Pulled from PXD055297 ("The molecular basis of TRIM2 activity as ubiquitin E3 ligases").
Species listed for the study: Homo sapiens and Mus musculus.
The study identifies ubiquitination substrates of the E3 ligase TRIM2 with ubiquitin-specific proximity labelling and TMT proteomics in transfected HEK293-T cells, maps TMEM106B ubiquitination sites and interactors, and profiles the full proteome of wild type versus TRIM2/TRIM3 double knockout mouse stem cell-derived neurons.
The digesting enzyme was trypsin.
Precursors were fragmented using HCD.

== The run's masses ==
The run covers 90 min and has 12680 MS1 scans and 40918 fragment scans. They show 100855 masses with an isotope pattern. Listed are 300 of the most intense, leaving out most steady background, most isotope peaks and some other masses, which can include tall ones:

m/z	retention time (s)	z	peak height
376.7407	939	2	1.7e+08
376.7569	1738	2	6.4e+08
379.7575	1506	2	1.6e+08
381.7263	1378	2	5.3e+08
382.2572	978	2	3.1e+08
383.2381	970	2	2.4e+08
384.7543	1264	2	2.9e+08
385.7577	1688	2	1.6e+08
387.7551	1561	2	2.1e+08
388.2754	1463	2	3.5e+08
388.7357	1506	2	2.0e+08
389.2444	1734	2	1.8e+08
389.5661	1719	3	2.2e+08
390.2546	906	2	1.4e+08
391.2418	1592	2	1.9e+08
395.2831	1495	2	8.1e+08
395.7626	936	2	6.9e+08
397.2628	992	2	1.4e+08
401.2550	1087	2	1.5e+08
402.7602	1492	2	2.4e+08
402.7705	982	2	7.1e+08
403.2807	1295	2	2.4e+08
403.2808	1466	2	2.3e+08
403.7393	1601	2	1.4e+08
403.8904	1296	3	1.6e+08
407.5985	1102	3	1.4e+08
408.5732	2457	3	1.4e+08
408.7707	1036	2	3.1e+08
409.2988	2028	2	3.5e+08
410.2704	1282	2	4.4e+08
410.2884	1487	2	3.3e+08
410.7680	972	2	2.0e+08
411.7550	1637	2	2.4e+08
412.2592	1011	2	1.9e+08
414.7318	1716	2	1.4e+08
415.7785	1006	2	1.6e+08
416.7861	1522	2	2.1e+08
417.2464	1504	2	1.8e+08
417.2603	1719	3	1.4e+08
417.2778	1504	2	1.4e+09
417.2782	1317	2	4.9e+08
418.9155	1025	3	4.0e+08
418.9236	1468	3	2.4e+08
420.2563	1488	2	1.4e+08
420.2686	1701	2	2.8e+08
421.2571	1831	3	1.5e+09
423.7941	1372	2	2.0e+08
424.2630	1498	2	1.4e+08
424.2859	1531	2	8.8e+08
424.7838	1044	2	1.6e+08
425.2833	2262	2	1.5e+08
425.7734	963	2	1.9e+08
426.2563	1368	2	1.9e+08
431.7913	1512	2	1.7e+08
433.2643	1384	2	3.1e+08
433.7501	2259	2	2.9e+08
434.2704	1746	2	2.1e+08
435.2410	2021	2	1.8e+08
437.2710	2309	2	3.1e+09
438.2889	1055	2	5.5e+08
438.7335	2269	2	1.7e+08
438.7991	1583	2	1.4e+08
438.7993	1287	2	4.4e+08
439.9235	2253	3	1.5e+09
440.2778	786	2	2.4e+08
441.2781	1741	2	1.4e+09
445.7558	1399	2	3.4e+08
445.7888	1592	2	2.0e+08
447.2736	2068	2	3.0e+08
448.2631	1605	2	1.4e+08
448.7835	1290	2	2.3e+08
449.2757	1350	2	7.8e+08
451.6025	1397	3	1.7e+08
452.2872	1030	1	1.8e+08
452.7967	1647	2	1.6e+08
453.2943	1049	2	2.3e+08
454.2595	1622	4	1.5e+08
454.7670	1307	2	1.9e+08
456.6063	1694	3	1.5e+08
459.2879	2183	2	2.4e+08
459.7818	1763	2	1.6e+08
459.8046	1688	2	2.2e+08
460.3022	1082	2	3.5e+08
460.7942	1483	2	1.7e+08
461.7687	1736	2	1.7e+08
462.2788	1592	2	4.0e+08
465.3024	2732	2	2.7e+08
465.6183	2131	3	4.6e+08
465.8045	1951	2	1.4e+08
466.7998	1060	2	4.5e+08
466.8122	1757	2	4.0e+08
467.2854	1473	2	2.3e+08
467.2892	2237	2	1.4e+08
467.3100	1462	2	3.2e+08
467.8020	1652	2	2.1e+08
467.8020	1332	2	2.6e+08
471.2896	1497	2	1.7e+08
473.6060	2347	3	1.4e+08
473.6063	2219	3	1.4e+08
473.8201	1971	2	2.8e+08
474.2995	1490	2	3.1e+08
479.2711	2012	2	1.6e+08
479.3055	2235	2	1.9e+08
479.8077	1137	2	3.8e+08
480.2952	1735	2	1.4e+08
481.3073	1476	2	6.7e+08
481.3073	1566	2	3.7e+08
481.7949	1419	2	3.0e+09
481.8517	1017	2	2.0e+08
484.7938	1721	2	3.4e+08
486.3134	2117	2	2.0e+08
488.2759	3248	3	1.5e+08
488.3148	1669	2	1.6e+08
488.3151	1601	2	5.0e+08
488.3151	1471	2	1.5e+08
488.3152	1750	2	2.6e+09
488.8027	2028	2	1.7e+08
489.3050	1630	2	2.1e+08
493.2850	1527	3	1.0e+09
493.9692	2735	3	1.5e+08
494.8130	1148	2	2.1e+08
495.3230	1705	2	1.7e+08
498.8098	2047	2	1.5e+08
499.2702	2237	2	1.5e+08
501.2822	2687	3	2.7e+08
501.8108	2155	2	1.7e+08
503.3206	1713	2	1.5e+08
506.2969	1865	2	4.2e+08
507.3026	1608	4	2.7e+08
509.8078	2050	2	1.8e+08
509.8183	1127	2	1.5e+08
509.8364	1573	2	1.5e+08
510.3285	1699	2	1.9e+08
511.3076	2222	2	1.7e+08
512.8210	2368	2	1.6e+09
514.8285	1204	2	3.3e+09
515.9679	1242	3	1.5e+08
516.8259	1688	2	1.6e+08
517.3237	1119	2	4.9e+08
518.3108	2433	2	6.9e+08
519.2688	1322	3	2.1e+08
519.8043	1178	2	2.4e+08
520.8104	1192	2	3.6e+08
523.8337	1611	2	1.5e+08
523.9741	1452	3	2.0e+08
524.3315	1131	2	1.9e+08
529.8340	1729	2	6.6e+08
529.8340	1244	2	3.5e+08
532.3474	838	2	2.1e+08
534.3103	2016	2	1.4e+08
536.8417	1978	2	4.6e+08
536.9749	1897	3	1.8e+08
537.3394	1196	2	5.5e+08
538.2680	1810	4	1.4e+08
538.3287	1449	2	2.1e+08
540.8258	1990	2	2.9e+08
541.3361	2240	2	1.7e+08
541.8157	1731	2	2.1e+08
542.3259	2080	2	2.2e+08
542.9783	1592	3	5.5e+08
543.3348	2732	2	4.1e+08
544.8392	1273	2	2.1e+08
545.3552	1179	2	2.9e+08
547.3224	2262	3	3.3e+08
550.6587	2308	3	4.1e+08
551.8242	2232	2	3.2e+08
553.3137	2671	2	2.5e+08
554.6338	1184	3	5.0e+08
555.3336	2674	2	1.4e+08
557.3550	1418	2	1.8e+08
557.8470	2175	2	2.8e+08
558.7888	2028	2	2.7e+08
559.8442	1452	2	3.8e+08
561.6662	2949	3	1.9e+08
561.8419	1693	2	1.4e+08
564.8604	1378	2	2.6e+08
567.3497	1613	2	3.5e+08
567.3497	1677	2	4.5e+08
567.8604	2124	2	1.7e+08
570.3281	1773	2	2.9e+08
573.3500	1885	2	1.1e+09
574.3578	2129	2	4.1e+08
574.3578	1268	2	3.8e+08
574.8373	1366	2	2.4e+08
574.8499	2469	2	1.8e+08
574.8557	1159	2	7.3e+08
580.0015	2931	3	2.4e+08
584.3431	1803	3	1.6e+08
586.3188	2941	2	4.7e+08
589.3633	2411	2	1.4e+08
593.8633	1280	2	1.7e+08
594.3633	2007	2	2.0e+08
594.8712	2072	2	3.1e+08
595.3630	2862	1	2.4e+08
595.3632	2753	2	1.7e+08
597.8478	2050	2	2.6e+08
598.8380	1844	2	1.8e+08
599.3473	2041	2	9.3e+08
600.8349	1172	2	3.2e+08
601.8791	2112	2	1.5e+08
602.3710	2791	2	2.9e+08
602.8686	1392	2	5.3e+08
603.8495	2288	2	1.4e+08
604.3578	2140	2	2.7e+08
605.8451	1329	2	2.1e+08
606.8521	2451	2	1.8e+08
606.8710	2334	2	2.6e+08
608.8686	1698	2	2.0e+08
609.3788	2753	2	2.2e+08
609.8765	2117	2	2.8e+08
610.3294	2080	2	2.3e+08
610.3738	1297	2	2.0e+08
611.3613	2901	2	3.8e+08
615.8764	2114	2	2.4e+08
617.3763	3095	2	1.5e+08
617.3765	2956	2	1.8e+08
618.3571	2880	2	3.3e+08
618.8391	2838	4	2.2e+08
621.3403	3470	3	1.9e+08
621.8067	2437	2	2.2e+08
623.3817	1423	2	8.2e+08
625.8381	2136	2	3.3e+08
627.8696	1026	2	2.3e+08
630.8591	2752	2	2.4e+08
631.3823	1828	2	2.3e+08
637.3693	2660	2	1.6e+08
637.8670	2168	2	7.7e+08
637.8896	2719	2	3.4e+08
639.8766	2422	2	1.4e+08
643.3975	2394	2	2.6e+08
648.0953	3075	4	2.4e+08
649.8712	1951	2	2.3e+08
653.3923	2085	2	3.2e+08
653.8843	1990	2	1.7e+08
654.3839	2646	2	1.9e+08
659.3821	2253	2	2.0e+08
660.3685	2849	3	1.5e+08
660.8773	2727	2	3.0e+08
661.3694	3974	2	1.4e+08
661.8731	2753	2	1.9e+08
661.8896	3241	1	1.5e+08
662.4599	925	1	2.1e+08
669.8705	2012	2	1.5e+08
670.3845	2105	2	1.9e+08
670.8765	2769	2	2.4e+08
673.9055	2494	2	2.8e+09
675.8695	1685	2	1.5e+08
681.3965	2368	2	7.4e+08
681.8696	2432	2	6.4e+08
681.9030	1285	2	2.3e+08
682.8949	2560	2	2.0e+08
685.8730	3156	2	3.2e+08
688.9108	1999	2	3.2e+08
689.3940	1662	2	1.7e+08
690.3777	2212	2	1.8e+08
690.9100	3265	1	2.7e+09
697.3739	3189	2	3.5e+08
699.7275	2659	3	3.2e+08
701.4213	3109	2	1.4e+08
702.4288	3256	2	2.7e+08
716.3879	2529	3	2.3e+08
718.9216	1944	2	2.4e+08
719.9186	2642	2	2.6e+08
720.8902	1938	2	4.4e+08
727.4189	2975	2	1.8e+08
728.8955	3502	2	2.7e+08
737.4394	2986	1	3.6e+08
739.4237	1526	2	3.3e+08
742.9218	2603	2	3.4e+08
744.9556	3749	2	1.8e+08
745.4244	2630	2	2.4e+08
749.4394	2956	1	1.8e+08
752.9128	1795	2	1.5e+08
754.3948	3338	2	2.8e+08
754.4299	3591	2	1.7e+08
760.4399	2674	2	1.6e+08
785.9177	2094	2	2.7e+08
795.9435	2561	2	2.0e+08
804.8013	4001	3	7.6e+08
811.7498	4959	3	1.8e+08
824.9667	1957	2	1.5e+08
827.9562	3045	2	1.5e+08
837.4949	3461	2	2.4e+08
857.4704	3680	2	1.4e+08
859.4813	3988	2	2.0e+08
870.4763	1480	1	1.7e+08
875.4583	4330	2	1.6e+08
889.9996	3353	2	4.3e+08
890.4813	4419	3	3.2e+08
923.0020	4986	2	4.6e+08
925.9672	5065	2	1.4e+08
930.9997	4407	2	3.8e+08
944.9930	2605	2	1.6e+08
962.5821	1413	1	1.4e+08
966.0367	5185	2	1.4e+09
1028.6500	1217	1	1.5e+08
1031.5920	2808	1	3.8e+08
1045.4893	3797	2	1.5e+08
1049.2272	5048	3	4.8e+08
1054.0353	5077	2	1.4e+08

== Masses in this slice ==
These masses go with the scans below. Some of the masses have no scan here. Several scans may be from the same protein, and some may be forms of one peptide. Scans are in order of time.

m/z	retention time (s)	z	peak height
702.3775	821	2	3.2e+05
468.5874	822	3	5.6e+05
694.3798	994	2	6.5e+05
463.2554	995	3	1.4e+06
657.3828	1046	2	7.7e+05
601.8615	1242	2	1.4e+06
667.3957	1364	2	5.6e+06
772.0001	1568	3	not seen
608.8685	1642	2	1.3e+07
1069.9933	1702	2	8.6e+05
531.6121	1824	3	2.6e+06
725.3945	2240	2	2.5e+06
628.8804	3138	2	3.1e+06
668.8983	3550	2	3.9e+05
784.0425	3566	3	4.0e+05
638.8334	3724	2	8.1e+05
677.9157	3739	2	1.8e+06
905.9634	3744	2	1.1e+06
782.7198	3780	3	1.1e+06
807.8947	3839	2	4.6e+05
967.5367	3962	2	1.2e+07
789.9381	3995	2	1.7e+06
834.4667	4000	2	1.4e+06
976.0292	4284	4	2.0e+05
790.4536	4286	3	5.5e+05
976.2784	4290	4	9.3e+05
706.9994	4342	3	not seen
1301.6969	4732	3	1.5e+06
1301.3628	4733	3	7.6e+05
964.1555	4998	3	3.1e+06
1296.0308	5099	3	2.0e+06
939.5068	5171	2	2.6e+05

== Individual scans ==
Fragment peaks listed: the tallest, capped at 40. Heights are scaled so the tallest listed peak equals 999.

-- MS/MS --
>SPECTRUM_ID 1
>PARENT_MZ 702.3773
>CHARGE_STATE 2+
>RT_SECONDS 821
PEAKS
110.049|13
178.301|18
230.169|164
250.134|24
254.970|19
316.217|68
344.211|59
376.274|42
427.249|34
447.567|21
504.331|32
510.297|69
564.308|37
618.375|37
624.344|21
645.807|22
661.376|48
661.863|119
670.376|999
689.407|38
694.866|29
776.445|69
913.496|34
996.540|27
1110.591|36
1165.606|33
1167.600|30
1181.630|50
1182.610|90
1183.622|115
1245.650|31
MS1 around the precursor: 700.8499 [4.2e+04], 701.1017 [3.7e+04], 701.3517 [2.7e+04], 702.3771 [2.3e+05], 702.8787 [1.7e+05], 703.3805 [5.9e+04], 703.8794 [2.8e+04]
Candidates, best first:
1. (tmt)-NM(ox)HSANQK(tmt) | 0.99
From: Perilipin-2 (Plin2, P43883)
Fragment assignments: y1 at 376.274, y2 at 504.331, y3 at 618.375, y4 at 689.407, y5 at 776.445, y6 at 913.496, b1 at 344.211, y7-CH4SO at 996.540, b2-CH4SO at 427.249, b3-CH4SO at 564.308, a1 at 316.217, precursor-CH4SO++ at 670.376, cleaved tag at 230.169

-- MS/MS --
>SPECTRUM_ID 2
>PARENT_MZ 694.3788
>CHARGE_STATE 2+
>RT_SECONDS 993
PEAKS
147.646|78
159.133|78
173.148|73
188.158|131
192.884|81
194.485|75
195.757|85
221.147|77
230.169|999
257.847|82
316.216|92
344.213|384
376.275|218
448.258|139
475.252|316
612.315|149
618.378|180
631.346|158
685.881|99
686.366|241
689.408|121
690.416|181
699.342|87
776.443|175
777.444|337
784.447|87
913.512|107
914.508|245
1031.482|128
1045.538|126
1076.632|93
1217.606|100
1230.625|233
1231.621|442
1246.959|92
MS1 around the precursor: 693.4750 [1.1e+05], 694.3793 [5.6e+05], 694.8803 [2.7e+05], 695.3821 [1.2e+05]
Relative to scan 1, this peptide measures about 16.00 Da lighter. The peaks in common include scan 1's b1, y1, y3, y4, y5 and y6.
Candidates, best first:
1. (tmt)-NMHSANQK(tmt) | 0.99
From: Perilipin-2 (Plin2, P43883)
Fragment assignments: y1 at 376.275, y3 at 618.378, y4 at 689.408, y5 at 776.443, y6 at 913.512, b1 at 344.213, b2 at 475.252, b3 at 612.315, b4 at 699.342, y6-H2O++ at 448.258, a1 at 316.216, cleaved tag at 230.169

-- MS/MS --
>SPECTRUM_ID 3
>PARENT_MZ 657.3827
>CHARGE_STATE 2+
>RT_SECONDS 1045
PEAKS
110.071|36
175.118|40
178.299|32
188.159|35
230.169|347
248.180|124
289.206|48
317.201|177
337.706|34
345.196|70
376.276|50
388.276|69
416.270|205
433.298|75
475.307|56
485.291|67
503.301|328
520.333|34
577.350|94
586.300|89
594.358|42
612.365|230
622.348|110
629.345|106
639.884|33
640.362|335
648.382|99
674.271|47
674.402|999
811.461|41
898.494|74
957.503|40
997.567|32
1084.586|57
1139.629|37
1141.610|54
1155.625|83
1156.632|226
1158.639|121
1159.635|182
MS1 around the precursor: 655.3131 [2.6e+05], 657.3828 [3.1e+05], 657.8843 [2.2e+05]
Candidates, best first:
1. (tmt)-SMILHNITR | 0.75
From: Armadillo repeat-containing protein 12 (Armc12, Q80X86), if the peptide is right
Fragment assignments: y1 at 175.118, y4 at 503.301, y5 at 640.362, y8 at 997.567, b1 at 317.201, b4 at 674.402, b5 at 811.461, b8 at 1139.629, y4-H2O at 485.291, y5-H2O at 622.348, a1 at 289.206, precursor-H2O++ at 648.382, Imm-H at 110.071, cleaved tag at 230.169

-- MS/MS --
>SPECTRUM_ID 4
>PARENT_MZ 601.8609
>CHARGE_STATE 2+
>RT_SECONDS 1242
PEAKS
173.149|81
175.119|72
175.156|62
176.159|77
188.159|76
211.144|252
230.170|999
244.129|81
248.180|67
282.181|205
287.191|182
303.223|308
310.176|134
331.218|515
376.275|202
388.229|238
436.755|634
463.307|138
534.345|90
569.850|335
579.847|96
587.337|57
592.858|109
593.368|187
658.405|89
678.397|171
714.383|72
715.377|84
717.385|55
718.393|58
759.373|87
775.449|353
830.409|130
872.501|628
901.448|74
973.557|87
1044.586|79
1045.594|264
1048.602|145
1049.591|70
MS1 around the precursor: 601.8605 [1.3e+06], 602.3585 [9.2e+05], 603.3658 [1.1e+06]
Candidates, best first:
1. (tmt)-TPPGSASK(tmt) | 0.98
From: a variant or close relative of Microtubule-associated protein tau (Mapt, P10637)
Fragment assignments: y1 at 376.275, y2 at 463.307, y3 at 534.345, y5 at 678.397, y6 at 775.449, y6++ at 388.229, y7 at 872.501, y7++ at 436.755, b1 at 331.218, a1 at 303.223, precursor-H2O++ at 592.858, cleaved tag at 230.170

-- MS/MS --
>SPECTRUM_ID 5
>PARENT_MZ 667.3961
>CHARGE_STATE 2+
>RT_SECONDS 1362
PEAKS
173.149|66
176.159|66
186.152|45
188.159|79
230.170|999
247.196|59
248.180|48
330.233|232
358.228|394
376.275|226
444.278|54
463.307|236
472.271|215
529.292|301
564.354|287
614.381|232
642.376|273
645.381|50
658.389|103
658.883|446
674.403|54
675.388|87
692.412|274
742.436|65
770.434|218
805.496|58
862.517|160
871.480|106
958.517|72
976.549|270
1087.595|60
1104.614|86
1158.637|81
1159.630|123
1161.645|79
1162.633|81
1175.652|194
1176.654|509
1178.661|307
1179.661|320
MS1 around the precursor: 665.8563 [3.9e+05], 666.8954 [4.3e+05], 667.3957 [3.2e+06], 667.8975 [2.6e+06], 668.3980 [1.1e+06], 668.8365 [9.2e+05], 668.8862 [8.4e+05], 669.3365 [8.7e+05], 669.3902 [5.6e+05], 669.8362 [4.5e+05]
Candidates, best first:
1. (tmt)-QNGIQTSK(tmt) | 0.99
From: Syntaxin-5 (Stx5, Q8K1E0)
Fragment assignments: y1 at 376.275, y2 at 463.307, y3 at 564.354, y4 at 692.412, y5 at 805.496, y6 at 862.517, b1 at 358.228, b2 at 472.271, b3 at 529.292, b4 at 642.376, b5 at 770.434, b6 at 871.480, b7 at 958.517, y4-H2O at 674.403, y4-NH3 at 675.388, a1 at 330.233, a2 at 444.278, a4 at 614.381, a5 at 742.436, precursor-H2O++ at 658.389, precursor-NH3++ at 658.883, cleaved tag at 230.170

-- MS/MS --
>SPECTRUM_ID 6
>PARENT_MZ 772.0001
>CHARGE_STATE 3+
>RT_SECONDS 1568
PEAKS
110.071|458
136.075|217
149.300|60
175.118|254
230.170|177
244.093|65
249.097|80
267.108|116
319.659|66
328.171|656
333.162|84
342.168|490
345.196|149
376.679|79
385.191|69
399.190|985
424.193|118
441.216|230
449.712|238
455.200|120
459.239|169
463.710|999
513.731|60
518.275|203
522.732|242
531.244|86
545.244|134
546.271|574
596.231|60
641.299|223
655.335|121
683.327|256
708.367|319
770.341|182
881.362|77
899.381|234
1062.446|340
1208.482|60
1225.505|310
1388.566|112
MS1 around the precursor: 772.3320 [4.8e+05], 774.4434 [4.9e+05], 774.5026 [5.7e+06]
Candidates, best first:
1. (tmt)-DNSHNEYYYEEAEHER | 0.99
From: Vang-like protein 2 (Vangl2, Q91ZD4)
Fragment assignments: y1 at 175.118, y3 at 441.216, y5 at 641.299, y6 at 770.341, y7 at 899.381, y8 at 1062.446, y9 at 1225.505, y10 at 1388.566, b1 at 345.196, b2 at 459.239, b3 at 546.271, b4 at 683.327, b4++ at 342.168, b5++ at 399.190, b6++ at 463.710, b7++ at 545.244, y3-NH3 at 424.193, y9-NH3 at 1208.482, b4-H2O++ at 333.162, b6-NH3++ at 455.200, a3 at 518.275, a4 at 655.335, int(NE) at 244.093, int(EH-H2O) at 249.097, int(EH) at 267.108, Imm-H at 110.071, Imm-Y at 136.075, cleaved tag at 230.170

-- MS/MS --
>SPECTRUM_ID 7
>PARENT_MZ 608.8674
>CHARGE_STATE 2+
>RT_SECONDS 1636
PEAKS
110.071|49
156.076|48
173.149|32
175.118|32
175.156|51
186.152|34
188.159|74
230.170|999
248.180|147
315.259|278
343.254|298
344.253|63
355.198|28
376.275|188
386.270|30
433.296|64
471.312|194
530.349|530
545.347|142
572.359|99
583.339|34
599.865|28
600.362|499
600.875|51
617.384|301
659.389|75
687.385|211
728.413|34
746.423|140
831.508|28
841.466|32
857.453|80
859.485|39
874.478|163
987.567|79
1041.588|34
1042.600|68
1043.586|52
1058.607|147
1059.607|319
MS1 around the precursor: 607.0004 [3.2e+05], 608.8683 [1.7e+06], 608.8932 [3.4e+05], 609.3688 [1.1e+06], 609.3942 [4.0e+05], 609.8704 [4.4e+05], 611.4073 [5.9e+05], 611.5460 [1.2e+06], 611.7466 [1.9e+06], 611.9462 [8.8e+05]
Candidates, best first:
1. (tmt)-IQESPGK(tmt) | 0.99
From: DNA replication licensing factor MCM2 (Mcm2, P97310)
Fragment assignments: y1 at 376.275, y2 at 433.296, y3 at 530.349, y4 at 617.384, y5 at 746.423, y6 at 874.478, b1 at 343.254, b2 at 471.312, b4 at 687.385, b6 at 841.466, y5-H2O at 728.413, y6-NH3 at 857.453, a1 at 315.259, a3 at 572.359, a4 at 659.389, precursor-H2O++ at 599.865, cleaved tag at 230.170

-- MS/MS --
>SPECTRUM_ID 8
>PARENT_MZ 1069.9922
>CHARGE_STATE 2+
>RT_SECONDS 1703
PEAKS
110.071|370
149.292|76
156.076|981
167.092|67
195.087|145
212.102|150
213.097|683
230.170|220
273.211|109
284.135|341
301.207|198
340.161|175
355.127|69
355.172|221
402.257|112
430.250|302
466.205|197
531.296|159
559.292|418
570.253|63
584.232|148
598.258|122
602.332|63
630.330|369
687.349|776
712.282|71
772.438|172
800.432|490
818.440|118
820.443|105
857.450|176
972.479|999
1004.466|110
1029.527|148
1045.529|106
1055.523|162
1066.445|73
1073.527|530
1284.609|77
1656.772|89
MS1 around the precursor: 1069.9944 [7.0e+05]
Candidates, best first:
1. (tmt)-AEEAGIGDTPNQEDQAAGH | 0.99
From: Microtubule-associated protein tau (Mapt, P10637)
Fragment assignments: y1 at 156.076, y2 at 213.097, y3 at 284.135, y4 at 355.172, y6 at 598.258, y10 at 1066.445, b1 at 301.207, b2 at 430.250, b3 at 559.292, b4 at 630.330, b5 at 687.349, b6 at 800.432, b7 at 857.450, b8 at 972.479, b9 at 1073.527, b11 at 1284.609, y2-H2O at 195.087, y5-NH3 at 466.205, b9-H2O at 1055.523, a1 at 273.211, a2 at 402.257, a3 at 531.296, a4 at 602.332, a6 at 772.438, a9 at 1045.529, int(PN) at 212.102, int(PNQ) at 340.161, int(PNQED) at 584.232, Imm-H at 110.071, cleaved tag at 230.170

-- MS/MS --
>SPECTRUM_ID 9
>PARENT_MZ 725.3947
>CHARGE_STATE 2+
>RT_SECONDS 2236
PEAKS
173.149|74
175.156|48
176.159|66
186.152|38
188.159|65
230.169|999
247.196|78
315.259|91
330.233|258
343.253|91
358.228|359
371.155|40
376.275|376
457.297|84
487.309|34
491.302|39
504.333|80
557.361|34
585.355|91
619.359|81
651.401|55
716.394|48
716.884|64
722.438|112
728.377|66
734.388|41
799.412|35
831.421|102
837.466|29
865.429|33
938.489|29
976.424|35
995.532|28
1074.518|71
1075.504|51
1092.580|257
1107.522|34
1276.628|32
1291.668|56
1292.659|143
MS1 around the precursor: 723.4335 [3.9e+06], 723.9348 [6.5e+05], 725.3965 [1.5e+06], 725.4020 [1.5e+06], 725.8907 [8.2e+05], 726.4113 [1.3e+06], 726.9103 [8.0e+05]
Candidates, best first:
1. (tmt)-LNQMDQDK(tmt) | 0.99
From: DNA replication licensing factor MCM2 (Mcm2, P97310)
Fragment assignments: y1 at 376.275, y2 at 491.302, y3 at 619.359, y4 at 734.388, y5 at 865.429, y7 at 1107.522, b1 at 343.253, b2 at 457.297, b3 at 585.355, b4 at 716.394, b5 at 831.421, a1 at 315.259, a3 at 557.361, precursor-NH3++ at 716.884, cleaved tag at 230.169

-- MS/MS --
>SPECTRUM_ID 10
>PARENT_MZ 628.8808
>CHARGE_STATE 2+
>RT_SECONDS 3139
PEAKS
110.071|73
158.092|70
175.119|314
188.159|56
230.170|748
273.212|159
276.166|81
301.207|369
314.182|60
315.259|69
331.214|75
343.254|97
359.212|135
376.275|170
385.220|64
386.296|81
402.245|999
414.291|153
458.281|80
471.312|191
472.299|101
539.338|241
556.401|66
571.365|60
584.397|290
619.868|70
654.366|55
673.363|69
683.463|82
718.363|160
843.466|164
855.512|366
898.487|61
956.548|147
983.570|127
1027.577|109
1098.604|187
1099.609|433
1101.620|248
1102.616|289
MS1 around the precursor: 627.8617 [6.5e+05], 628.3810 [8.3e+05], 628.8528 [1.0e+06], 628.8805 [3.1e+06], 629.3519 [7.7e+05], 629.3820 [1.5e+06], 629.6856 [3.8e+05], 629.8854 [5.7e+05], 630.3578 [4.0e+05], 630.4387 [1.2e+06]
Candidates, best first:
1. (tmt)-AIGIVGDAGVR | 0.99
From: V-type proton ATPase 16 kDa proteolipid subunit c (Atp6v0c, P63082)
Fragment assignments: y1 at 175.119, y4 at 402.245, y7 at 673.363, y9 at 843.466, y10 at 956.548, b1 at 301.207, b2 at 414.291, b3 at 471.312, b4 at 584.397, b5 at 683.463, b7 at 855.512, b9 at 983.570, y1-NH3 at 158.092, y3-NH3 at 314.182, y4-NH3 at 385.220, a1 at 273.212, a2 at 386.296, a4 at 556.401, precursor-H2O++ at 619.868, cleaved tag at 230.170

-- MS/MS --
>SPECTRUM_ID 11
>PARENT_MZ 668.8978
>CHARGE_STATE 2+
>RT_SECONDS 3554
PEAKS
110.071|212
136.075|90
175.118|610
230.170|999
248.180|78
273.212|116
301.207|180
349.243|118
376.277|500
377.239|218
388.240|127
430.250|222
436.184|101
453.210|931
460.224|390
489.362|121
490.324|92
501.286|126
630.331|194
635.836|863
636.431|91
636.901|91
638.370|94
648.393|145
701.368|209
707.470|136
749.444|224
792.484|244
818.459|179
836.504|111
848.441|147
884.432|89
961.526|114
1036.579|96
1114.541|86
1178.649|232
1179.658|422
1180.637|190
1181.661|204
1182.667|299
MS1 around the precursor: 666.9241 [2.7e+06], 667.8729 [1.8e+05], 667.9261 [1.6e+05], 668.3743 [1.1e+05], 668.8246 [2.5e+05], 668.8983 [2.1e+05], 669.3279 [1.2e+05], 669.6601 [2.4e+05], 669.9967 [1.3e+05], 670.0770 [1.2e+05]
Candidates, best first:
1. (tmt)-AEAEAFLK(tmt) | 0.99
From: MAP7 domain-containing protein 1 (Map7d1, A2AJI0)
Fragment assignments: y1 at 376.277, y2 at 489.362, y3 at 636.431, y4 at 707.470, y5 at 836.504, y7 at 1036.579, b1 at 301.207, b2 at 430.250, b3 at 501.286, b4 at 630.331, b5 at 701.368, b6 at 848.441, b7 at 961.526, a1 at 273.212, cleaved tag at 230.170

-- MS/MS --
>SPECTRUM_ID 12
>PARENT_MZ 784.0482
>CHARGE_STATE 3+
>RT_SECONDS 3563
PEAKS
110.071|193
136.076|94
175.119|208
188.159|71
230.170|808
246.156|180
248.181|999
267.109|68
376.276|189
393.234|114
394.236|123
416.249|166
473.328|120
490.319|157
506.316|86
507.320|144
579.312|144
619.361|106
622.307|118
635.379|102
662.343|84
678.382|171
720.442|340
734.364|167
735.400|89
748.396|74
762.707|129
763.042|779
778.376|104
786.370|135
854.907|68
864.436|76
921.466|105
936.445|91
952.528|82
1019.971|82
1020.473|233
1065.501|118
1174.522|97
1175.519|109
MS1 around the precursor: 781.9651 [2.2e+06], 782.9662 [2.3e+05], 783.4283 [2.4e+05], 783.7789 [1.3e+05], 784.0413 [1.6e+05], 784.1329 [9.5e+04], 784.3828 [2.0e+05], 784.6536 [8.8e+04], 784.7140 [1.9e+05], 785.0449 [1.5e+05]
Candidates, best first:
1. (tmt)-DW(kyn)SYPYEHSYGLEGGK(tmt) | 0.40
From: Atlastin-2 (Atl2, Q6PA06), if the peptide is right
Fragment assignments: y1 at 376.276, y3 at 490.319, y4 at 619.361, y7 at 952.528, b3 at 622.307, b7 at 1174.522, precursor-NH3+++ at 778.376, Imm-H at 110.071, Imm-Y at 136.076, cleaved tag at 230.170, b7 13C at 1175.519

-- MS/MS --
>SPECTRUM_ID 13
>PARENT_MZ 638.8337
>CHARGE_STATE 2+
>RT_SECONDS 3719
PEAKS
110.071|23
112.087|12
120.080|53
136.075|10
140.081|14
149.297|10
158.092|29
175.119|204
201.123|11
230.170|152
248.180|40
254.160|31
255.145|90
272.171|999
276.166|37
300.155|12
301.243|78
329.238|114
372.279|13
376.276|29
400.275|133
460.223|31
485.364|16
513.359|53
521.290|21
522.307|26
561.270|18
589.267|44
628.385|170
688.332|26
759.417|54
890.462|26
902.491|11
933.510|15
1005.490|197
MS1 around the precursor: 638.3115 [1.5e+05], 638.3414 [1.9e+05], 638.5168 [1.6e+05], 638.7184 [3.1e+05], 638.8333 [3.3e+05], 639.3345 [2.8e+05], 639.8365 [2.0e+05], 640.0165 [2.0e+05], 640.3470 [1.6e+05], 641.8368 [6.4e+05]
Candidates, best first:
1. (tmt)-VAIDMMDPR | 0.99
From: Syntaxin-5 (Stx5, Q8K1E0)
Fragment assignments: y1 at 175.119, y2 at 272.171, b1 at 329.238, b2 at 400.275, b3 at 513.359, b4 at 628.385, b6 at 890.462, b7 at 1005.490, y1-NH3 at 158.092, y2-H2O at 254.160, y2-NH3 at 255.145, a1 at 301.243, a2 at 372.279, a3 at 485.364, int(AID) at 300.155, Imm-R-NH3 at 112.087, cleaved tag at 230.170

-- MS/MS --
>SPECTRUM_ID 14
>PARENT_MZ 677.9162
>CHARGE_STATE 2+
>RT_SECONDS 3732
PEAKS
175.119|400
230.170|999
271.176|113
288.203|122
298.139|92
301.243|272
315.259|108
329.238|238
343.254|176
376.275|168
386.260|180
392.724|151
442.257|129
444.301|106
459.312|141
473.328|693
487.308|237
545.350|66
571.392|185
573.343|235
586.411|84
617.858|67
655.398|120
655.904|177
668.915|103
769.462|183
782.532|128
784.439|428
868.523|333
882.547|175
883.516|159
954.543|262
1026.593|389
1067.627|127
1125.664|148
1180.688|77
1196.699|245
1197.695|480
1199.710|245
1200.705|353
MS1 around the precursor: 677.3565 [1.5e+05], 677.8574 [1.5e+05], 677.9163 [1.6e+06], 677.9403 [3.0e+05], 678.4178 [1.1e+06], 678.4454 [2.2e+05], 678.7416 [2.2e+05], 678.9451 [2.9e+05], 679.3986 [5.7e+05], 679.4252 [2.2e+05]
Candidates, best first:
1. (tmt)-VGTPAEVALIR | 0.99
From: Mitochondrial 2-oxoglutarate/malate carrier protein (Slc25a11, Q9CR62)
Fragment assignments: y1 at 175.119, y2 at 288.203, y5 at 571.392, y8 at 868.523, y10 at 1026.593, b1 at 329.238, b2 at 386.260, b3 at 487.308, b5 at 655.398, b6 at 784.439, b7 at 883.516, b8 at 954.543, b9 at 1067.627, y2-NH3 at 271.176, a1 at 301.243, a3 at 459.312, precursor-H2O++ at 668.915, int(PAE) at 298.139, cleaved tag at 230.170

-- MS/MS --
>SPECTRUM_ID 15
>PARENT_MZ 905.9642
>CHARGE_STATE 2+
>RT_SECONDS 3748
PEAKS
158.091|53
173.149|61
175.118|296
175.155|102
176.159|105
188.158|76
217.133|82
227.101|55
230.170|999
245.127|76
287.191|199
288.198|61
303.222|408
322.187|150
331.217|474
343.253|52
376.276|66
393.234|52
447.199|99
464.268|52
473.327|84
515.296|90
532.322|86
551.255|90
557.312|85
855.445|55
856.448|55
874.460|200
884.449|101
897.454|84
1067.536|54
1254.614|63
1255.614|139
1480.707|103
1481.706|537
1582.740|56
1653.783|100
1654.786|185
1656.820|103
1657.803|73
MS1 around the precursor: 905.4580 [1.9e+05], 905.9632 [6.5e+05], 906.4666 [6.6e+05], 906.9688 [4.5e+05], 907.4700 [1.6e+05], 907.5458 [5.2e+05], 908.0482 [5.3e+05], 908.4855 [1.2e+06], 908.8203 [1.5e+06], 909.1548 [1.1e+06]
Candidates, best first:
1. (tmt)-TPESTC(cam)SLSSPFLR | 0.90
From: Proteasome assembly chaperone 1 (Psmg1, Q9JK23)
Fragment assignments: y1 at 175.118, y4 at 532.322, y11 at 1254.614, y13 at 1480.707, b1 at 331.217, b3 at 557.312, y1-NH3 at 158.091, y4-NH3 at 515.296, a1 at 303.222, precursor-NH3++ at 897.454, cleaved tag at 230.170

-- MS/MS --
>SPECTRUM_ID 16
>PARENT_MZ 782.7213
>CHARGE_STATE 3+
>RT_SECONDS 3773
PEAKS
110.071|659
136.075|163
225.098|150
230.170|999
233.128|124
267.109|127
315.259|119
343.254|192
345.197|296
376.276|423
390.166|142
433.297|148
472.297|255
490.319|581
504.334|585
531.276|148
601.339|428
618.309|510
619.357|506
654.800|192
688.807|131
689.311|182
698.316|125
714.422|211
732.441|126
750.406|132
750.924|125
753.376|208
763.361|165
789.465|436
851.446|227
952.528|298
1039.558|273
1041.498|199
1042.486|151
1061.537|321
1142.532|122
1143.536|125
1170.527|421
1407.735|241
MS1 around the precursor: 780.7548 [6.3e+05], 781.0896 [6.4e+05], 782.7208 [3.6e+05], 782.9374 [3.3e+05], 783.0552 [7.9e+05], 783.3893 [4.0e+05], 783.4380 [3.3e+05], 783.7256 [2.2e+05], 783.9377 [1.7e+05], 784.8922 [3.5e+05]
Candidates, best first:
1. (tmt)-DWSYPYEHSYGLEGGK(tmt) | 0.99
From: Atlastin-2 (Atl2, Q6PA06)
Fragment assignments: y1 at 376.276, y2 at 433.297, y3 at 490.319, y4 at 619.357, y5 at 732.441, y6 at 789.465, y7 at 952.528, y8 at 1039.558, b1 at 345.197, b2 at 531.276, b3 at 618.309, b7 at 1170.527, b4-H2O at 763.361, b9-H2O++ at 688.807, a7 at 1142.532, int(HS) at 225.098, int(EH) at 267.109, int(PYE) at 390.166, Imm-H at 110.071, Imm-Y at 136.075, cleaved tag at 230.170, b9-H2O++ 13C at 689.311, a7 13C at 1143.536
Further peaks fit a co-eluting peptide: (tmt)-LEELTMDGAK(tmt)/2 at m/z 782.94, with b2 at 472.297, y3 at 504.334, b3 at 601.339, b4 at 714.422, y5 at 750.406, y6 at 851.446, b7 at 1061.537

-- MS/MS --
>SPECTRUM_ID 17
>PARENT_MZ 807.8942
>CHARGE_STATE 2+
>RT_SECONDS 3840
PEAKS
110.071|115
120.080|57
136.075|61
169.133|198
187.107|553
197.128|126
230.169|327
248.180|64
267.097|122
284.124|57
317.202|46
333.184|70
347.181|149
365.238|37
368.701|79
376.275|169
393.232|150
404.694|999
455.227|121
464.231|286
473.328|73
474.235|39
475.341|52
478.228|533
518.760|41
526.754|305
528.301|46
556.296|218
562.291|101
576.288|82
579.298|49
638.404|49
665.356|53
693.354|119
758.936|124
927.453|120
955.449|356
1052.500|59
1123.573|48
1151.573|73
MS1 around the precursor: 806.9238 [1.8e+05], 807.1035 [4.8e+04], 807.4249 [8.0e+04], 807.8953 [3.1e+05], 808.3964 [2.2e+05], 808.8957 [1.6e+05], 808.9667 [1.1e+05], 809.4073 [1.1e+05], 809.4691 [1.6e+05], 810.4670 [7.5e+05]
Candidates, best first:
1. (tmt)-YYHDFPVYNPA | 0.99
From: Vang-like protein 2 (Vangl2, Q91ZD4)
Fragment assignments: y2 at 187.107, b1 at 393.232, b2 at 556.296, b3 at 693.354, b5 at 955.449, b5++ at 478.228, b6 at 1052.500, b6++ at 526.754, b7 at 1151.573, b7++ at 576.288, y3-NH3 at 284.124, a1 at 365.238, a2 at 528.301, a3 at 665.356, a5 at 927.453, a7 at 1123.573, int(PV-CO) at 169.133, int(PV) at 197.128, int(PVYN) at 474.235, Imm-H at 110.071, Imm-F at 120.080, Imm-Y at 136.075, cleaved tag at 230.169

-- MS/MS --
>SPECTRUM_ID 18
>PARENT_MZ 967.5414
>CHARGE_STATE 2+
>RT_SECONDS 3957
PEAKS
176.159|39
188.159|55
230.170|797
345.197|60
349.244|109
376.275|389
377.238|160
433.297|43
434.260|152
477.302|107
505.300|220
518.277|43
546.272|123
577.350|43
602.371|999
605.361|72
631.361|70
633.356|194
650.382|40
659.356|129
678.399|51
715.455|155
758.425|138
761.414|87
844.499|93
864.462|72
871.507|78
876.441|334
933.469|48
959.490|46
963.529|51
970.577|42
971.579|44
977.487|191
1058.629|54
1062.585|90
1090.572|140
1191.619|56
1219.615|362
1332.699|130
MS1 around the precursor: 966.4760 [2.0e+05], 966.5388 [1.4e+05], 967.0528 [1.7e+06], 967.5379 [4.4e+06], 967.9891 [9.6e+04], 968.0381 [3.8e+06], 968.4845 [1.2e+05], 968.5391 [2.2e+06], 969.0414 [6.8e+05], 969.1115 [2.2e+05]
Candidates, best first:
1. (tmt)-FGAQQDTIEIPEK(tmt) | 0.90
From: DNA replication licensing factor MCM2 (Mcm2, P97310)
Fragment assignments: y1 at 376.275, y3 at 602.371, y4 at 715.455, y5 at 844.499, y7 at 1058.629, b1 at 377.238, b2 at 434.260, b3 at 505.300, b4 at 633.356, b5 at 761.414, b6 at 876.441, b7 at 977.487, b8 at 1090.572, b9 at 1219.615, b10 at 1332.699, a1 at 349.244, a3 at 477.302, a4 at 605.361, a8 at 1062.585, a9 at 1191.619, cleaved tag at 230.170
Further peaks fit a co-eluting peptide: (tmt)-DNSIVIVVGETGSGK(tmt)/2 at m/z 967.05, with y2 at 433.297, b3 at 546.272, y4 at 577.350, b4 at 659.356, y5 at 678.399, b5 at 758.425, y7 at 864.462, b6 at 871.507, y8 at 963.529, b7 at 970.577

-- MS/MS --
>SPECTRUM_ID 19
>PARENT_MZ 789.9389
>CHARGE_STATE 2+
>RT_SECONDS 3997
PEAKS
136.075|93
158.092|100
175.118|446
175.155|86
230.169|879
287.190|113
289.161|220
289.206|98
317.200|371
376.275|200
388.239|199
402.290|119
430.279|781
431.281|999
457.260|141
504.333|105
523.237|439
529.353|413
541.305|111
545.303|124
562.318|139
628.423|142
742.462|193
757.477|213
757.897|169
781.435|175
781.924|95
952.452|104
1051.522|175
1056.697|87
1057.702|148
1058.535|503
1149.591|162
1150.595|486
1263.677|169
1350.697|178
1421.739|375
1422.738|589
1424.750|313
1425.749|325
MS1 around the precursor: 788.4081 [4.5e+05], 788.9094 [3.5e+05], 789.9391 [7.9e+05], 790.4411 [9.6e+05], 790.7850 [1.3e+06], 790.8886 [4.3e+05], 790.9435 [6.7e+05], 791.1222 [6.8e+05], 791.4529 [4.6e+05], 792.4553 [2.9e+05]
Candidates, best first:
1. (tmt)-SLVVNYEDLAAR | 0.99
From: DNA replication licensing factor MCM2 (Mcm2, P97310)
Fragment assignments: y1 at 175.118, y5 at 545.303, b1 at 317.200, b2 at 430.279, b3 at 529.353, b4 at 628.423, b5 at 742.462, b8 at 1149.591, y1-NH3 at 158.092, a1 at 289.206, a2 at 402.290, Imm-Y at 136.075, cleaved tag at 230.169

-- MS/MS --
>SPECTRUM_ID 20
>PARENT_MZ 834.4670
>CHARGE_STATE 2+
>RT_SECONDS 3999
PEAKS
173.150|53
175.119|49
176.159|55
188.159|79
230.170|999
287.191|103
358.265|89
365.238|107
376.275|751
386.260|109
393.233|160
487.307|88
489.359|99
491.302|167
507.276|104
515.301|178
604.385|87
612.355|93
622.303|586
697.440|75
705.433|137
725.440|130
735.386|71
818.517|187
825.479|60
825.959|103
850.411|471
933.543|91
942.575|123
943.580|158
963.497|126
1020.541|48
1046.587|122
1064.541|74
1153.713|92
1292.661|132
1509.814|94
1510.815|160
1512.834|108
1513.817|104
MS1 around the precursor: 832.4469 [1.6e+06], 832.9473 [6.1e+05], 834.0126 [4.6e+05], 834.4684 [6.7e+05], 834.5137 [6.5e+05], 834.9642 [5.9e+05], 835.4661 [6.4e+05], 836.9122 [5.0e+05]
Candidates, best first:
1. (tmt)-YNDIDLTIDK(tmt) | 0.99
From: Glutamate--cysteine ligase catalytic subunit (Gclc, P97494)
Fragment assignments: y1 at 376.275, y2 at 491.302, y3 at 604.385, y4 at 705.433, y5 at 818.517, y6 at 933.543, b1 at 393.233, b2 at 507.276, b3 at 622.303, b4 at 735.386, b5 at 850.411, b6 at 963.497, b7 at 1064.541, b9 at 1292.661, y1-H2O at 358.265, y7-NH3++ at 515.301, a1 at 365.238, precursor-NH3++ at 825.959, cleaved tag at 230.170

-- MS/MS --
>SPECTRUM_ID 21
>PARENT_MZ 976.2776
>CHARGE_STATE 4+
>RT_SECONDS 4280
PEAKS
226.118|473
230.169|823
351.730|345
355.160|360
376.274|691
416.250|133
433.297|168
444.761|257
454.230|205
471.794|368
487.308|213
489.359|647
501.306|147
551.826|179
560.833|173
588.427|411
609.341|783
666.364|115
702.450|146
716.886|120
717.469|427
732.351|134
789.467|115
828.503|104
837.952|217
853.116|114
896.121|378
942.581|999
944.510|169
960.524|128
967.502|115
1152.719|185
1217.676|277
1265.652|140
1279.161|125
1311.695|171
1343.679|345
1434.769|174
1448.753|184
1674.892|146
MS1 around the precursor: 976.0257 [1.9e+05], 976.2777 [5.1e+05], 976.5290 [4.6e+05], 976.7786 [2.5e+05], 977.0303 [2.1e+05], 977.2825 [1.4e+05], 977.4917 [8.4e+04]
Candidates, best first:
1. (tmt)-K(tmt)DEGLTN(deam)GGTLEPAM(ox)PNTYGVEPLPQEVLK(tmt) | 0.90
From: DNA replication licensing factor MCM2 (Mcm2, P97310)
Fragment assignments: y1 at 376.274, y2 at 489.359, y3 at 588.427, y4 at 717.469, y6 at 942.581, y6++ at 471.794, y8 at 1152.719, b2 at 702.450, b2++ at 351.730, b3++ at 416.250, b4++ at 444.761, b5++ at 501.306, b6++ at 551.826, b7 at 1217.676, b7++ at 609.341, b9++ at 666.364, b10++ at 716.886, b12 at 1674.892, b12++ at 837.952, y5-NH3 at 828.503, int(PQ) at 226.118, int(PQE) at 355.160, int(PQEV) at 454.230, cleaved tag at 230.169

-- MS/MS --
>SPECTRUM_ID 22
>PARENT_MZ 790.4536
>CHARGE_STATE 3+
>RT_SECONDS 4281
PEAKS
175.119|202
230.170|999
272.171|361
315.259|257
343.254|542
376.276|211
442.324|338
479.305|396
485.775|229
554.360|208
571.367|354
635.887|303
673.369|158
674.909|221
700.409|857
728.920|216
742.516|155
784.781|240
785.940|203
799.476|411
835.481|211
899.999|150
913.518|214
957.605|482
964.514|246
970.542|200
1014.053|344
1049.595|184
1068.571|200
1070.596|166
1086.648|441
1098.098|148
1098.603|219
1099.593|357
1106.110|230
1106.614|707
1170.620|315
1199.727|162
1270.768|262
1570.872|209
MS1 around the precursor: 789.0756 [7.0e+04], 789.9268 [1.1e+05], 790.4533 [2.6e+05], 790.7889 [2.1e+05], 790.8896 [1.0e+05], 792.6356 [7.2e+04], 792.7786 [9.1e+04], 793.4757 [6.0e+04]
Candidates, best first:
1. (tmt)-LVEEVNGEALESQLK(tmt)PR | 0.99
From: Exonuclease 3'-5' domain-containing protein 2 (Exd2, Q8VEG4)
Fragment assignments: y1 at 175.119, y2 at 272.171, y4 at 742.516, y6 at 957.605, y6++ at 479.305, y7 at 1086.648, y8 at 1199.727, y9 at 1270.768, y9++ at 635.887, y11++ at 728.920, y12 at 1570.872, y12++ at 785.940, y13++ at 835.481, y14++ at 899.999, y15++ at 964.514, y16++ at 1014.053, b1 at 343.254, b2 at 442.324, b3 at 571.367, b4 at 700.409, b5 at 799.476, b6 at 913.518, b7 at 970.542, b8 at 1099.593, b9 at 1170.620, b15++ at 1049.595, a1 at 315.259, precursor-NH3+++ at 784.781, cleaved tag at 230.170

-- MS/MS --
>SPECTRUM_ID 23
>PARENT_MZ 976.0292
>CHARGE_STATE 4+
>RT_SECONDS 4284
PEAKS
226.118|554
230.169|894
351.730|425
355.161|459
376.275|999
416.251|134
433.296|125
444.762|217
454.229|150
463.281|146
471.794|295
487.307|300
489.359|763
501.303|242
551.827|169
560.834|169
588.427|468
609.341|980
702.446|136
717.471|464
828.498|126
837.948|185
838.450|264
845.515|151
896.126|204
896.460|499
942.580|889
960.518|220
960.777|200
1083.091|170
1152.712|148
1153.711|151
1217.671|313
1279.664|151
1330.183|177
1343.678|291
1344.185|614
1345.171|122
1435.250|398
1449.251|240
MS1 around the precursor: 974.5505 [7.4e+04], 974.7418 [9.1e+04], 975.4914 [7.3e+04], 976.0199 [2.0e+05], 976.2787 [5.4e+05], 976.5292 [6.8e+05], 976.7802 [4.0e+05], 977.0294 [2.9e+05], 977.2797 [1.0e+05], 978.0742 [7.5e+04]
Relative to scan 21, this peptide measures about 0.99 Da lighter. Recurring here: that scan's b6++, y1, y2, y3, y4, y6, y6++ and y8.
Candidates, best first:
1. (tmt)-K(tmt)DEGLTNGGTLEPAM(ox)PNTYGVEPLPQEVLK(tmt) | 0.90
From: DNA replication licensing factor MCM2 (Mcm2, P97310)
Fragment assignments: y1 at 376.275, y2 at 489.359, y3 at 588.427, y4 at 717.471, y6 at 942.580, y6++ at 471.794, y8 at 1152.712, b2 at 702.446, b2++ at 351.730, b3++ at 416.251, b4++ at 444.762, b5++ at 501.303, b6++ at 551.827, y5-NH3 at 828.498, y6-NH3++ at 463.281, int(PQ) at 226.118, int(PQE) at 355.161, int(PQEV) at 454.229, cleaved tag at 230.169, y8 13C at 1153.711

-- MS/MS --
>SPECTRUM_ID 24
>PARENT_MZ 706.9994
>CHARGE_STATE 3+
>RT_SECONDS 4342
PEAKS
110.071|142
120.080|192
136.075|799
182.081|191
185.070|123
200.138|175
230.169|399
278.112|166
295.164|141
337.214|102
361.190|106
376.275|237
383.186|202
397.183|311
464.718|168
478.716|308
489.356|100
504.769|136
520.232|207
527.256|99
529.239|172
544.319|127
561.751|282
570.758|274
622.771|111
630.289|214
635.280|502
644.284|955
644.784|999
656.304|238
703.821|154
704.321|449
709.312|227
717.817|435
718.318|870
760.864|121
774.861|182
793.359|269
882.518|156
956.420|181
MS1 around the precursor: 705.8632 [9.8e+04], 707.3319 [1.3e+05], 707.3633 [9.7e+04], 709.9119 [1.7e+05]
Candidates, best first:
1. (tmt)-C(cam)HEHYTTEFLYNLY | 0.99
From: ATP-dependent 6-phosphofructokinase, liver type (Pfkl, P12382)
Fragment assignments: y1 at 182.081, y2 at 295.164, b2 at 527.256, b3 at 656.304, b4 at 793.359, b4++ at 397.183, b5 at 956.420, b5++ at 478.716, b6++ at 529.239, b8++ at 644.284, b9++ at 717.817, b6-H2O++ at 520.232, b7-H2O++ at 570.758, b8-H2O++ at 635.280, int(YN) at 278.112, Imm-H at 110.071, Imm-F at 120.080, Imm-Y at 136.075, cleaved tag at 230.169, b8++ 13C at 644.784

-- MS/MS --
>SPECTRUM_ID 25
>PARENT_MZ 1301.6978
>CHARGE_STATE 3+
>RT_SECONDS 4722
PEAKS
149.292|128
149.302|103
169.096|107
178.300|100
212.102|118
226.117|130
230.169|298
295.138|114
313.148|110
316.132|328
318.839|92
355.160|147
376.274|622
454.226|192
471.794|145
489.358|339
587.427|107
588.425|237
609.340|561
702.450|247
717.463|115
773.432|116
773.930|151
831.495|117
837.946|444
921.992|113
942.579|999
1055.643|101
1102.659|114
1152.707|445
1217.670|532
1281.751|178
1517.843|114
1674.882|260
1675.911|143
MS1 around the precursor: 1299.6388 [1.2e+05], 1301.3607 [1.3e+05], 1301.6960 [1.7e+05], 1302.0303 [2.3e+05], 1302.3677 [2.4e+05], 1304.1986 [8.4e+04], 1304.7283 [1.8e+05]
Candidates, best first:
1. (tmt)-K(tmt)DEGLTN(deam)GGTLEPAM(ox)PNTYGVEPLPQEVLK(tmt) isolated at M+1 | 0.90
From: DNA replication licensing factor MCM2 (Mcm2, P97310)
Fragment assignments: y1 at 376.274, y2 at 489.358, y3 at 588.425, y4 at 717.463, y6 at 942.579, y6++ at 471.794, y8 at 1152.707, y9 at 1281.751, b1 at 587.427, b2 at 702.450, b3 at 831.495, b6 at 1102.659, b7 at 1217.670, b7++ at 609.340, b11++ at 773.432, b12 at 1674.882, b12++ at 837.946, b14++ at 921.992, int(PA) at 169.096, int(PN) at 212.102, int(PQ) at 226.117, int(PNT-H2O) at 295.138, int(PNT) at 313.148, int(PAM(ox)) at 316.132, int(PQE) at 355.160, int(PQEV) at 454.226, cleaved tag at 230.169, b11++ 13C at 773.930

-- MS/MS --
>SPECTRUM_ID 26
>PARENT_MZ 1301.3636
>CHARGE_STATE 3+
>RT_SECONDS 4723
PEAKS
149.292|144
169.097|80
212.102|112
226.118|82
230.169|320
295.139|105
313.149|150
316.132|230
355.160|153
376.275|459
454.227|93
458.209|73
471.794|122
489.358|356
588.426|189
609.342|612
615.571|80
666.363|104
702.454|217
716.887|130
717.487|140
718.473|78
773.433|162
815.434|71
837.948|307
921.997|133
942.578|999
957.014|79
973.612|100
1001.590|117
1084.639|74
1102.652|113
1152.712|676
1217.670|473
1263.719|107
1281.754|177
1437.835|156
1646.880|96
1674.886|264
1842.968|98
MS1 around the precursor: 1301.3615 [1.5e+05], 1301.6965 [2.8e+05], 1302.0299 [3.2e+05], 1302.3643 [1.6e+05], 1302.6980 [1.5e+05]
The same neutral mass as scan 21, in a different charge state, but 7 min later. The peaks in common include that scan's b12, b12++, y1, y2, y3, y6, y6++ and y8.
Candidates, best first:
1. (tmt)-K(tmt)DEGLTN(deam)GGTLEPAM(ox)PNTYGVEPLPQEVLK(tmt) | 0.95
From: DNA replication licensing factor MCM2 (Mcm2, P97310)
Fragment assignments: y1 at 376.275, y2 at 489.358, y3 at 588.426, y6 at 942.578, y6++ at 471.794, y8 at 1152.712, y9 at 1281.754, y11 at 1437.835, y15++ at 957.014, b2 at 702.454, b5 at 1001.590, b6 at 1102.652, b7 at 1217.670, b7++ at 609.342, b9++ at 666.363, b10++ at 716.887, b11++ at 773.433, b12 at 1674.886, b12++ at 837.948, b14 at 1842.968, b14++ at 921.997, b6-H2O at 1084.639, a5 at 973.612, int(PA) at 169.097, int(PN) at 212.102, int(PQ) at 226.118, int(PNT-H2O) at 295.139, int(PNT) at 313.149, int(PAM(ox)) at 316.132, int(PQE) at 355.160, int(PQEV) at 454.227, cleaved tag at 230.169

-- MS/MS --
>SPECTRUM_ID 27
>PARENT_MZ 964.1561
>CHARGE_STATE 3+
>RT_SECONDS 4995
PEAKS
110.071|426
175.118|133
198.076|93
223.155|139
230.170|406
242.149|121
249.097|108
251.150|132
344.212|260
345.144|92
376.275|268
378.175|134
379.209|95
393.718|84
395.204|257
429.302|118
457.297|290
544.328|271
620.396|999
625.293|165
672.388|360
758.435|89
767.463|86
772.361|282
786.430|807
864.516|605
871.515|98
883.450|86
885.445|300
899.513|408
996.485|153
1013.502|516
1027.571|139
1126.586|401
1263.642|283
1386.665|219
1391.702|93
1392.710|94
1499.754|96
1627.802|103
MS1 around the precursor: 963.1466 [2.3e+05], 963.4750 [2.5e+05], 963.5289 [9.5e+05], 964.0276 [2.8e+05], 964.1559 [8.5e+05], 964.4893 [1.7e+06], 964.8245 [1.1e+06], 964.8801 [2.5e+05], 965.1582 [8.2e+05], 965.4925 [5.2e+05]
Candidates, best first:
1. (tmt)-NLSQNIQEDDLQHLQLFTEYGR | 0.99
From: Atlastin-2 (Atl2, Q6PA06)
Fragment assignments: y1 at 175.118, y3 at 395.204, y5 at 625.293, y6 at 772.361, y7 at 885.445, y8 at 1013.502, y9 at 1126.586, y10 at 1263.642, y11 at 1391.702, b1 at 344.212, b2 at 457.297, b3 at 544.328, b4 at 672.388, b5 at 786.430, b6 at 899.513, b7 at 1027.571, b10 at 1386.665, b11 at 1499.754, b12 at 1627.802, y3-NH3 at 378.175, a2 at 429.302, a5 at 758.435, a6 at 871.515, int(HL-CO) at 223.155, int(IQ) at 242.149, int(HL) at 251.150, int(LQH) at 379.209, Imm-H at 110.071, cleaved tag at 230.170, y11 13C at 1392.710

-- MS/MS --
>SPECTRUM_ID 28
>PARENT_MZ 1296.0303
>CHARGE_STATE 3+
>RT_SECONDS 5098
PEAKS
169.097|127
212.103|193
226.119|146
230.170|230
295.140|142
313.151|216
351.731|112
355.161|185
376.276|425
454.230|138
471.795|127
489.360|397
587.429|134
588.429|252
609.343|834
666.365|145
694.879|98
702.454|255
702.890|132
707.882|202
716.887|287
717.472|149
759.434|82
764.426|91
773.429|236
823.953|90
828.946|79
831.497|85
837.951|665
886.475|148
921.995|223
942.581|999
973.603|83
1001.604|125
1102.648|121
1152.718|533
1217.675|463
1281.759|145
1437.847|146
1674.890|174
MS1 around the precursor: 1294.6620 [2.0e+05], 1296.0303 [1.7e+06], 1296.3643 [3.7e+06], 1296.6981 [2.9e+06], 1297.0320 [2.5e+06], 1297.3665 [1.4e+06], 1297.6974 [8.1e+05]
Compared with scan 26, this peptide measures about 16.00 Da lighter. The peaks in common include scan 26's y1, y2, y3, y6, y6++, y8, y9 and y11.
Candidates, best first:
1. (tmt)-K(tmt)DEGLTN(deam)GGTLEPAMPNTYGVEPLPQEVLK(tmt) | 0.99
From: DNA replication licensing factor MCM2 (Mcm2, P97310)
Fragment assignments: y1 at 376.276, y2 at 489.360, y3 at 588.429, y4 at 717.472, y6 at 942.581, y6++ at 471.795, y8 at 1152.718, y9 at 1281.759, y11 at 1437.847, b1 at 587.429, b2 at 702.454, b2++ at 351.731, b3 at 831.497, b5 at 1001.604, b6 at 1102.648, b7 at 1217.675, b7++ at 609.343, b9++ at 666.365, b10++ at 716.887, b11++ at 773.429, b12 at 1674.890, b12++ at 837.951, b13++ at 886.475, b14++ at 921.995, b10-H2O++ at 707.882, b11-H2O++ at 764.426, b12-H2O++ at 828.946, a5 at 973.603, int(PA) at 169.097, int(PN) at 212.103, int(PQ) at 226.119, int(PNT-H2O) at 295.140, int(PNT) at 313.151, int(PQE) at 355.161, int(PQEV) at 454.230, cleaved tag at 230.170

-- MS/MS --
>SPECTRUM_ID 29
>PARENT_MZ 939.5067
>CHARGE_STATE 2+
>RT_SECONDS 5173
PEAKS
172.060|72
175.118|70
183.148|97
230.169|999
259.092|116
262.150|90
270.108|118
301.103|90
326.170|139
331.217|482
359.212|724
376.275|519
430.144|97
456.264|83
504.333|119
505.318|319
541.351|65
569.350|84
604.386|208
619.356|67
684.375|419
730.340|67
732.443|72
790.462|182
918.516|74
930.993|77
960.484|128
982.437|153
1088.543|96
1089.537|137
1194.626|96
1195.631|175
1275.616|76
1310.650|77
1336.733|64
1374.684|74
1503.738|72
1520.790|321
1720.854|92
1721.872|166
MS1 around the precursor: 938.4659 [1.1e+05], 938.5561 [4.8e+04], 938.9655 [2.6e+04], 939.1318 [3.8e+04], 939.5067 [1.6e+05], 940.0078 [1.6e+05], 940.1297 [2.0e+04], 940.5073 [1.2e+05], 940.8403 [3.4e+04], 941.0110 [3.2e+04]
Candidates, best first:
1. (tmt)-EPLDFEQWVEK(tmt) | 0.99
From: Intraflagellar transport protein 25 homolog (Ift25, Q9D6H2)
Fragment assignments: y1 at 376.275, y2 at 505.318, y3 at 604.386, y4 at 790.462, y5 at 918.516, y7 at 1194.626, b1 at 359.212, b2 at 456.264, b3 at 569.350, b4 at 684.375, b6 at 960.484, b7 at 1088.543, a1 at 331.217, a3 at 541.351, precursor-NH3++ at 930.993, int(PLD) at 326.170, int(PLDFEQ) at 730.340, cleaved tag at 230.169

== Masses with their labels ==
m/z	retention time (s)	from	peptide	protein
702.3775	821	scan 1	(tmt)-NM(ox)HSANQK(tmt)	Plin2
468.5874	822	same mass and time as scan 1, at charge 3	(tmt)-NM(ox)HSANQK(tmt)	Plin2
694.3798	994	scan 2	(tmt)-NMHSANQK(tmt)	Plin2
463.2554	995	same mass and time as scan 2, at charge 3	(tmt)-NMHSANQK(tmt)	Plin2
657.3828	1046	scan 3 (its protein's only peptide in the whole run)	(tmt)-SMILHNITR (uncertain)	Armc12, if the peptide is right (rests on one peptide)
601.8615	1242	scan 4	(tmt)-TPPGSASK(tmt)	a variant or close relative of Mapt
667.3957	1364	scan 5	(tmt)-QNGIQTSK(tmt)	Stx5
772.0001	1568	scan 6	(tmt)-DNSHNEYYYEEAEHER	Vangl2
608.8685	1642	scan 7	(tmt)-IQESPGK(tmt)	Mcm2
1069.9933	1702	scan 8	(tmt)-AEEAGIGDTPNQEDQAAGH	Mapt
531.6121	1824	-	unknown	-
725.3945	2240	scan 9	(tmt)-LNQMDQDK(tmt)	Mcm2
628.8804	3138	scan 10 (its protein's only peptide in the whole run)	(tmt)-AIGIVGDAGVR	Atp6v0c (rests on one peptide)
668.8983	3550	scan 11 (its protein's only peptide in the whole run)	(tmt)-AEAEAFLK(tmt)	Map7d1 (rests on one peptide)
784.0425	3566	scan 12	(tmt)-DW(kyn)SYPYEHSYGLEGGK(tmt) (only a guess)	Atl2, if the peptide is right
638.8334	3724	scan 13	(tmt)-VAIDMMDPR	Stx5
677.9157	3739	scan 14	(tmt)-VGTPAEVALIR	Slc25a11
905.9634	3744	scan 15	(tmt)-TPESTC(cam)SLSSPFLR	Psmg1
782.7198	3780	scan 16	(tmt)-DWSYPYEHSYGLEGGK(tmt)	Atl2
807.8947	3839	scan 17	(tmt)-YYHDFPVYNPA	Vangl2
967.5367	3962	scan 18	(tmt)-FGAQQDTIEIPEK(tmt)	Mcm2
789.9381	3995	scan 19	(tmt)-SLVVNYEDLAAR	Mcm2
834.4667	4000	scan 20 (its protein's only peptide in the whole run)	(tmt)-YNDIDLTIDK(tmt)	Gclc (rests on one peptide)
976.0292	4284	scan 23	(tmt)-K(tmt)DEGLTNGGTLEPAM(ox)PNTYGVEPLPQEVLK(tmt)	Mcm2
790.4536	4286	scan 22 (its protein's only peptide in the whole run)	(tmt)-LVEEVNGEALESQLK(tmt)PR	Exd2 (rests on one peptide)
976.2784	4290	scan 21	(tmt)-K(tmt)DEGLTN(deam)GGTLEPAM(ox)PNTYGVEPLPQEVLK(tmt)	Mcm2
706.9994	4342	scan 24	(tmt)-C(cam)HEHYTTEFLYNLY	Pfkl
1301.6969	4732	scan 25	(tmt)-K(tmt)DEGLTN(deam)GGTLEPAM(ox)PNTYGVEPLPQEVLK(tmt) isolated at M+1	Mcm2
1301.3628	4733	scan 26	(tmt)-K(tmt)DEGLTN(deam)GGTLEPAM(ox)PNTYGVEPLPQEVLK(tmt)	Mcm2
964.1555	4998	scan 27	(tmt)-NLSQNIQEDDLQHLQLFTEYGR	Atl2
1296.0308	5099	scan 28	(tmt)-K(tmt)DEGLTN(deam)GGTLEPAMPNTYGVEPLPQEVLK(tmt)	Mcm2
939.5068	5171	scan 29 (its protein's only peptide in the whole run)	(tmt)-EPLDFEQWVEK(tmt)	Ift25 (rests on one peptide)

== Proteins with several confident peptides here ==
- Scans 4 and 8: 2 peptides of Microtubule-associated protein tau (Mapt, P10637) or of its close relatives.
- Scans 5 and 13: 2 peptides of Syntaxin-5 (Stx5, Q8K1E0). These scans cover residues 75-82 and 243-251 of its 355 residues.
- Scans 6 and 17: 2 peptides of Vang-like protein 2 (Vangl2, Q91ZD4). These scans cover residues 279-289 and 335-350 of its 521 residues.
- Scans 7, 9, 18, 19, 21, 23, 25, 26 and 28: 5 peptides of DNA replication licensing factor MCM2 (Mcm2, P97310). These scans cover residues 229-240, 378-384, 692-721, 735-742 and 851-863 of its 904 residues.
- Scans 16 and 27: 2 peptides of Atlastin-2 (Atl2, Q6PA06). These scans cover residues 204-225 and 245-260 of its 583 residues. Scan 12 may belong here too.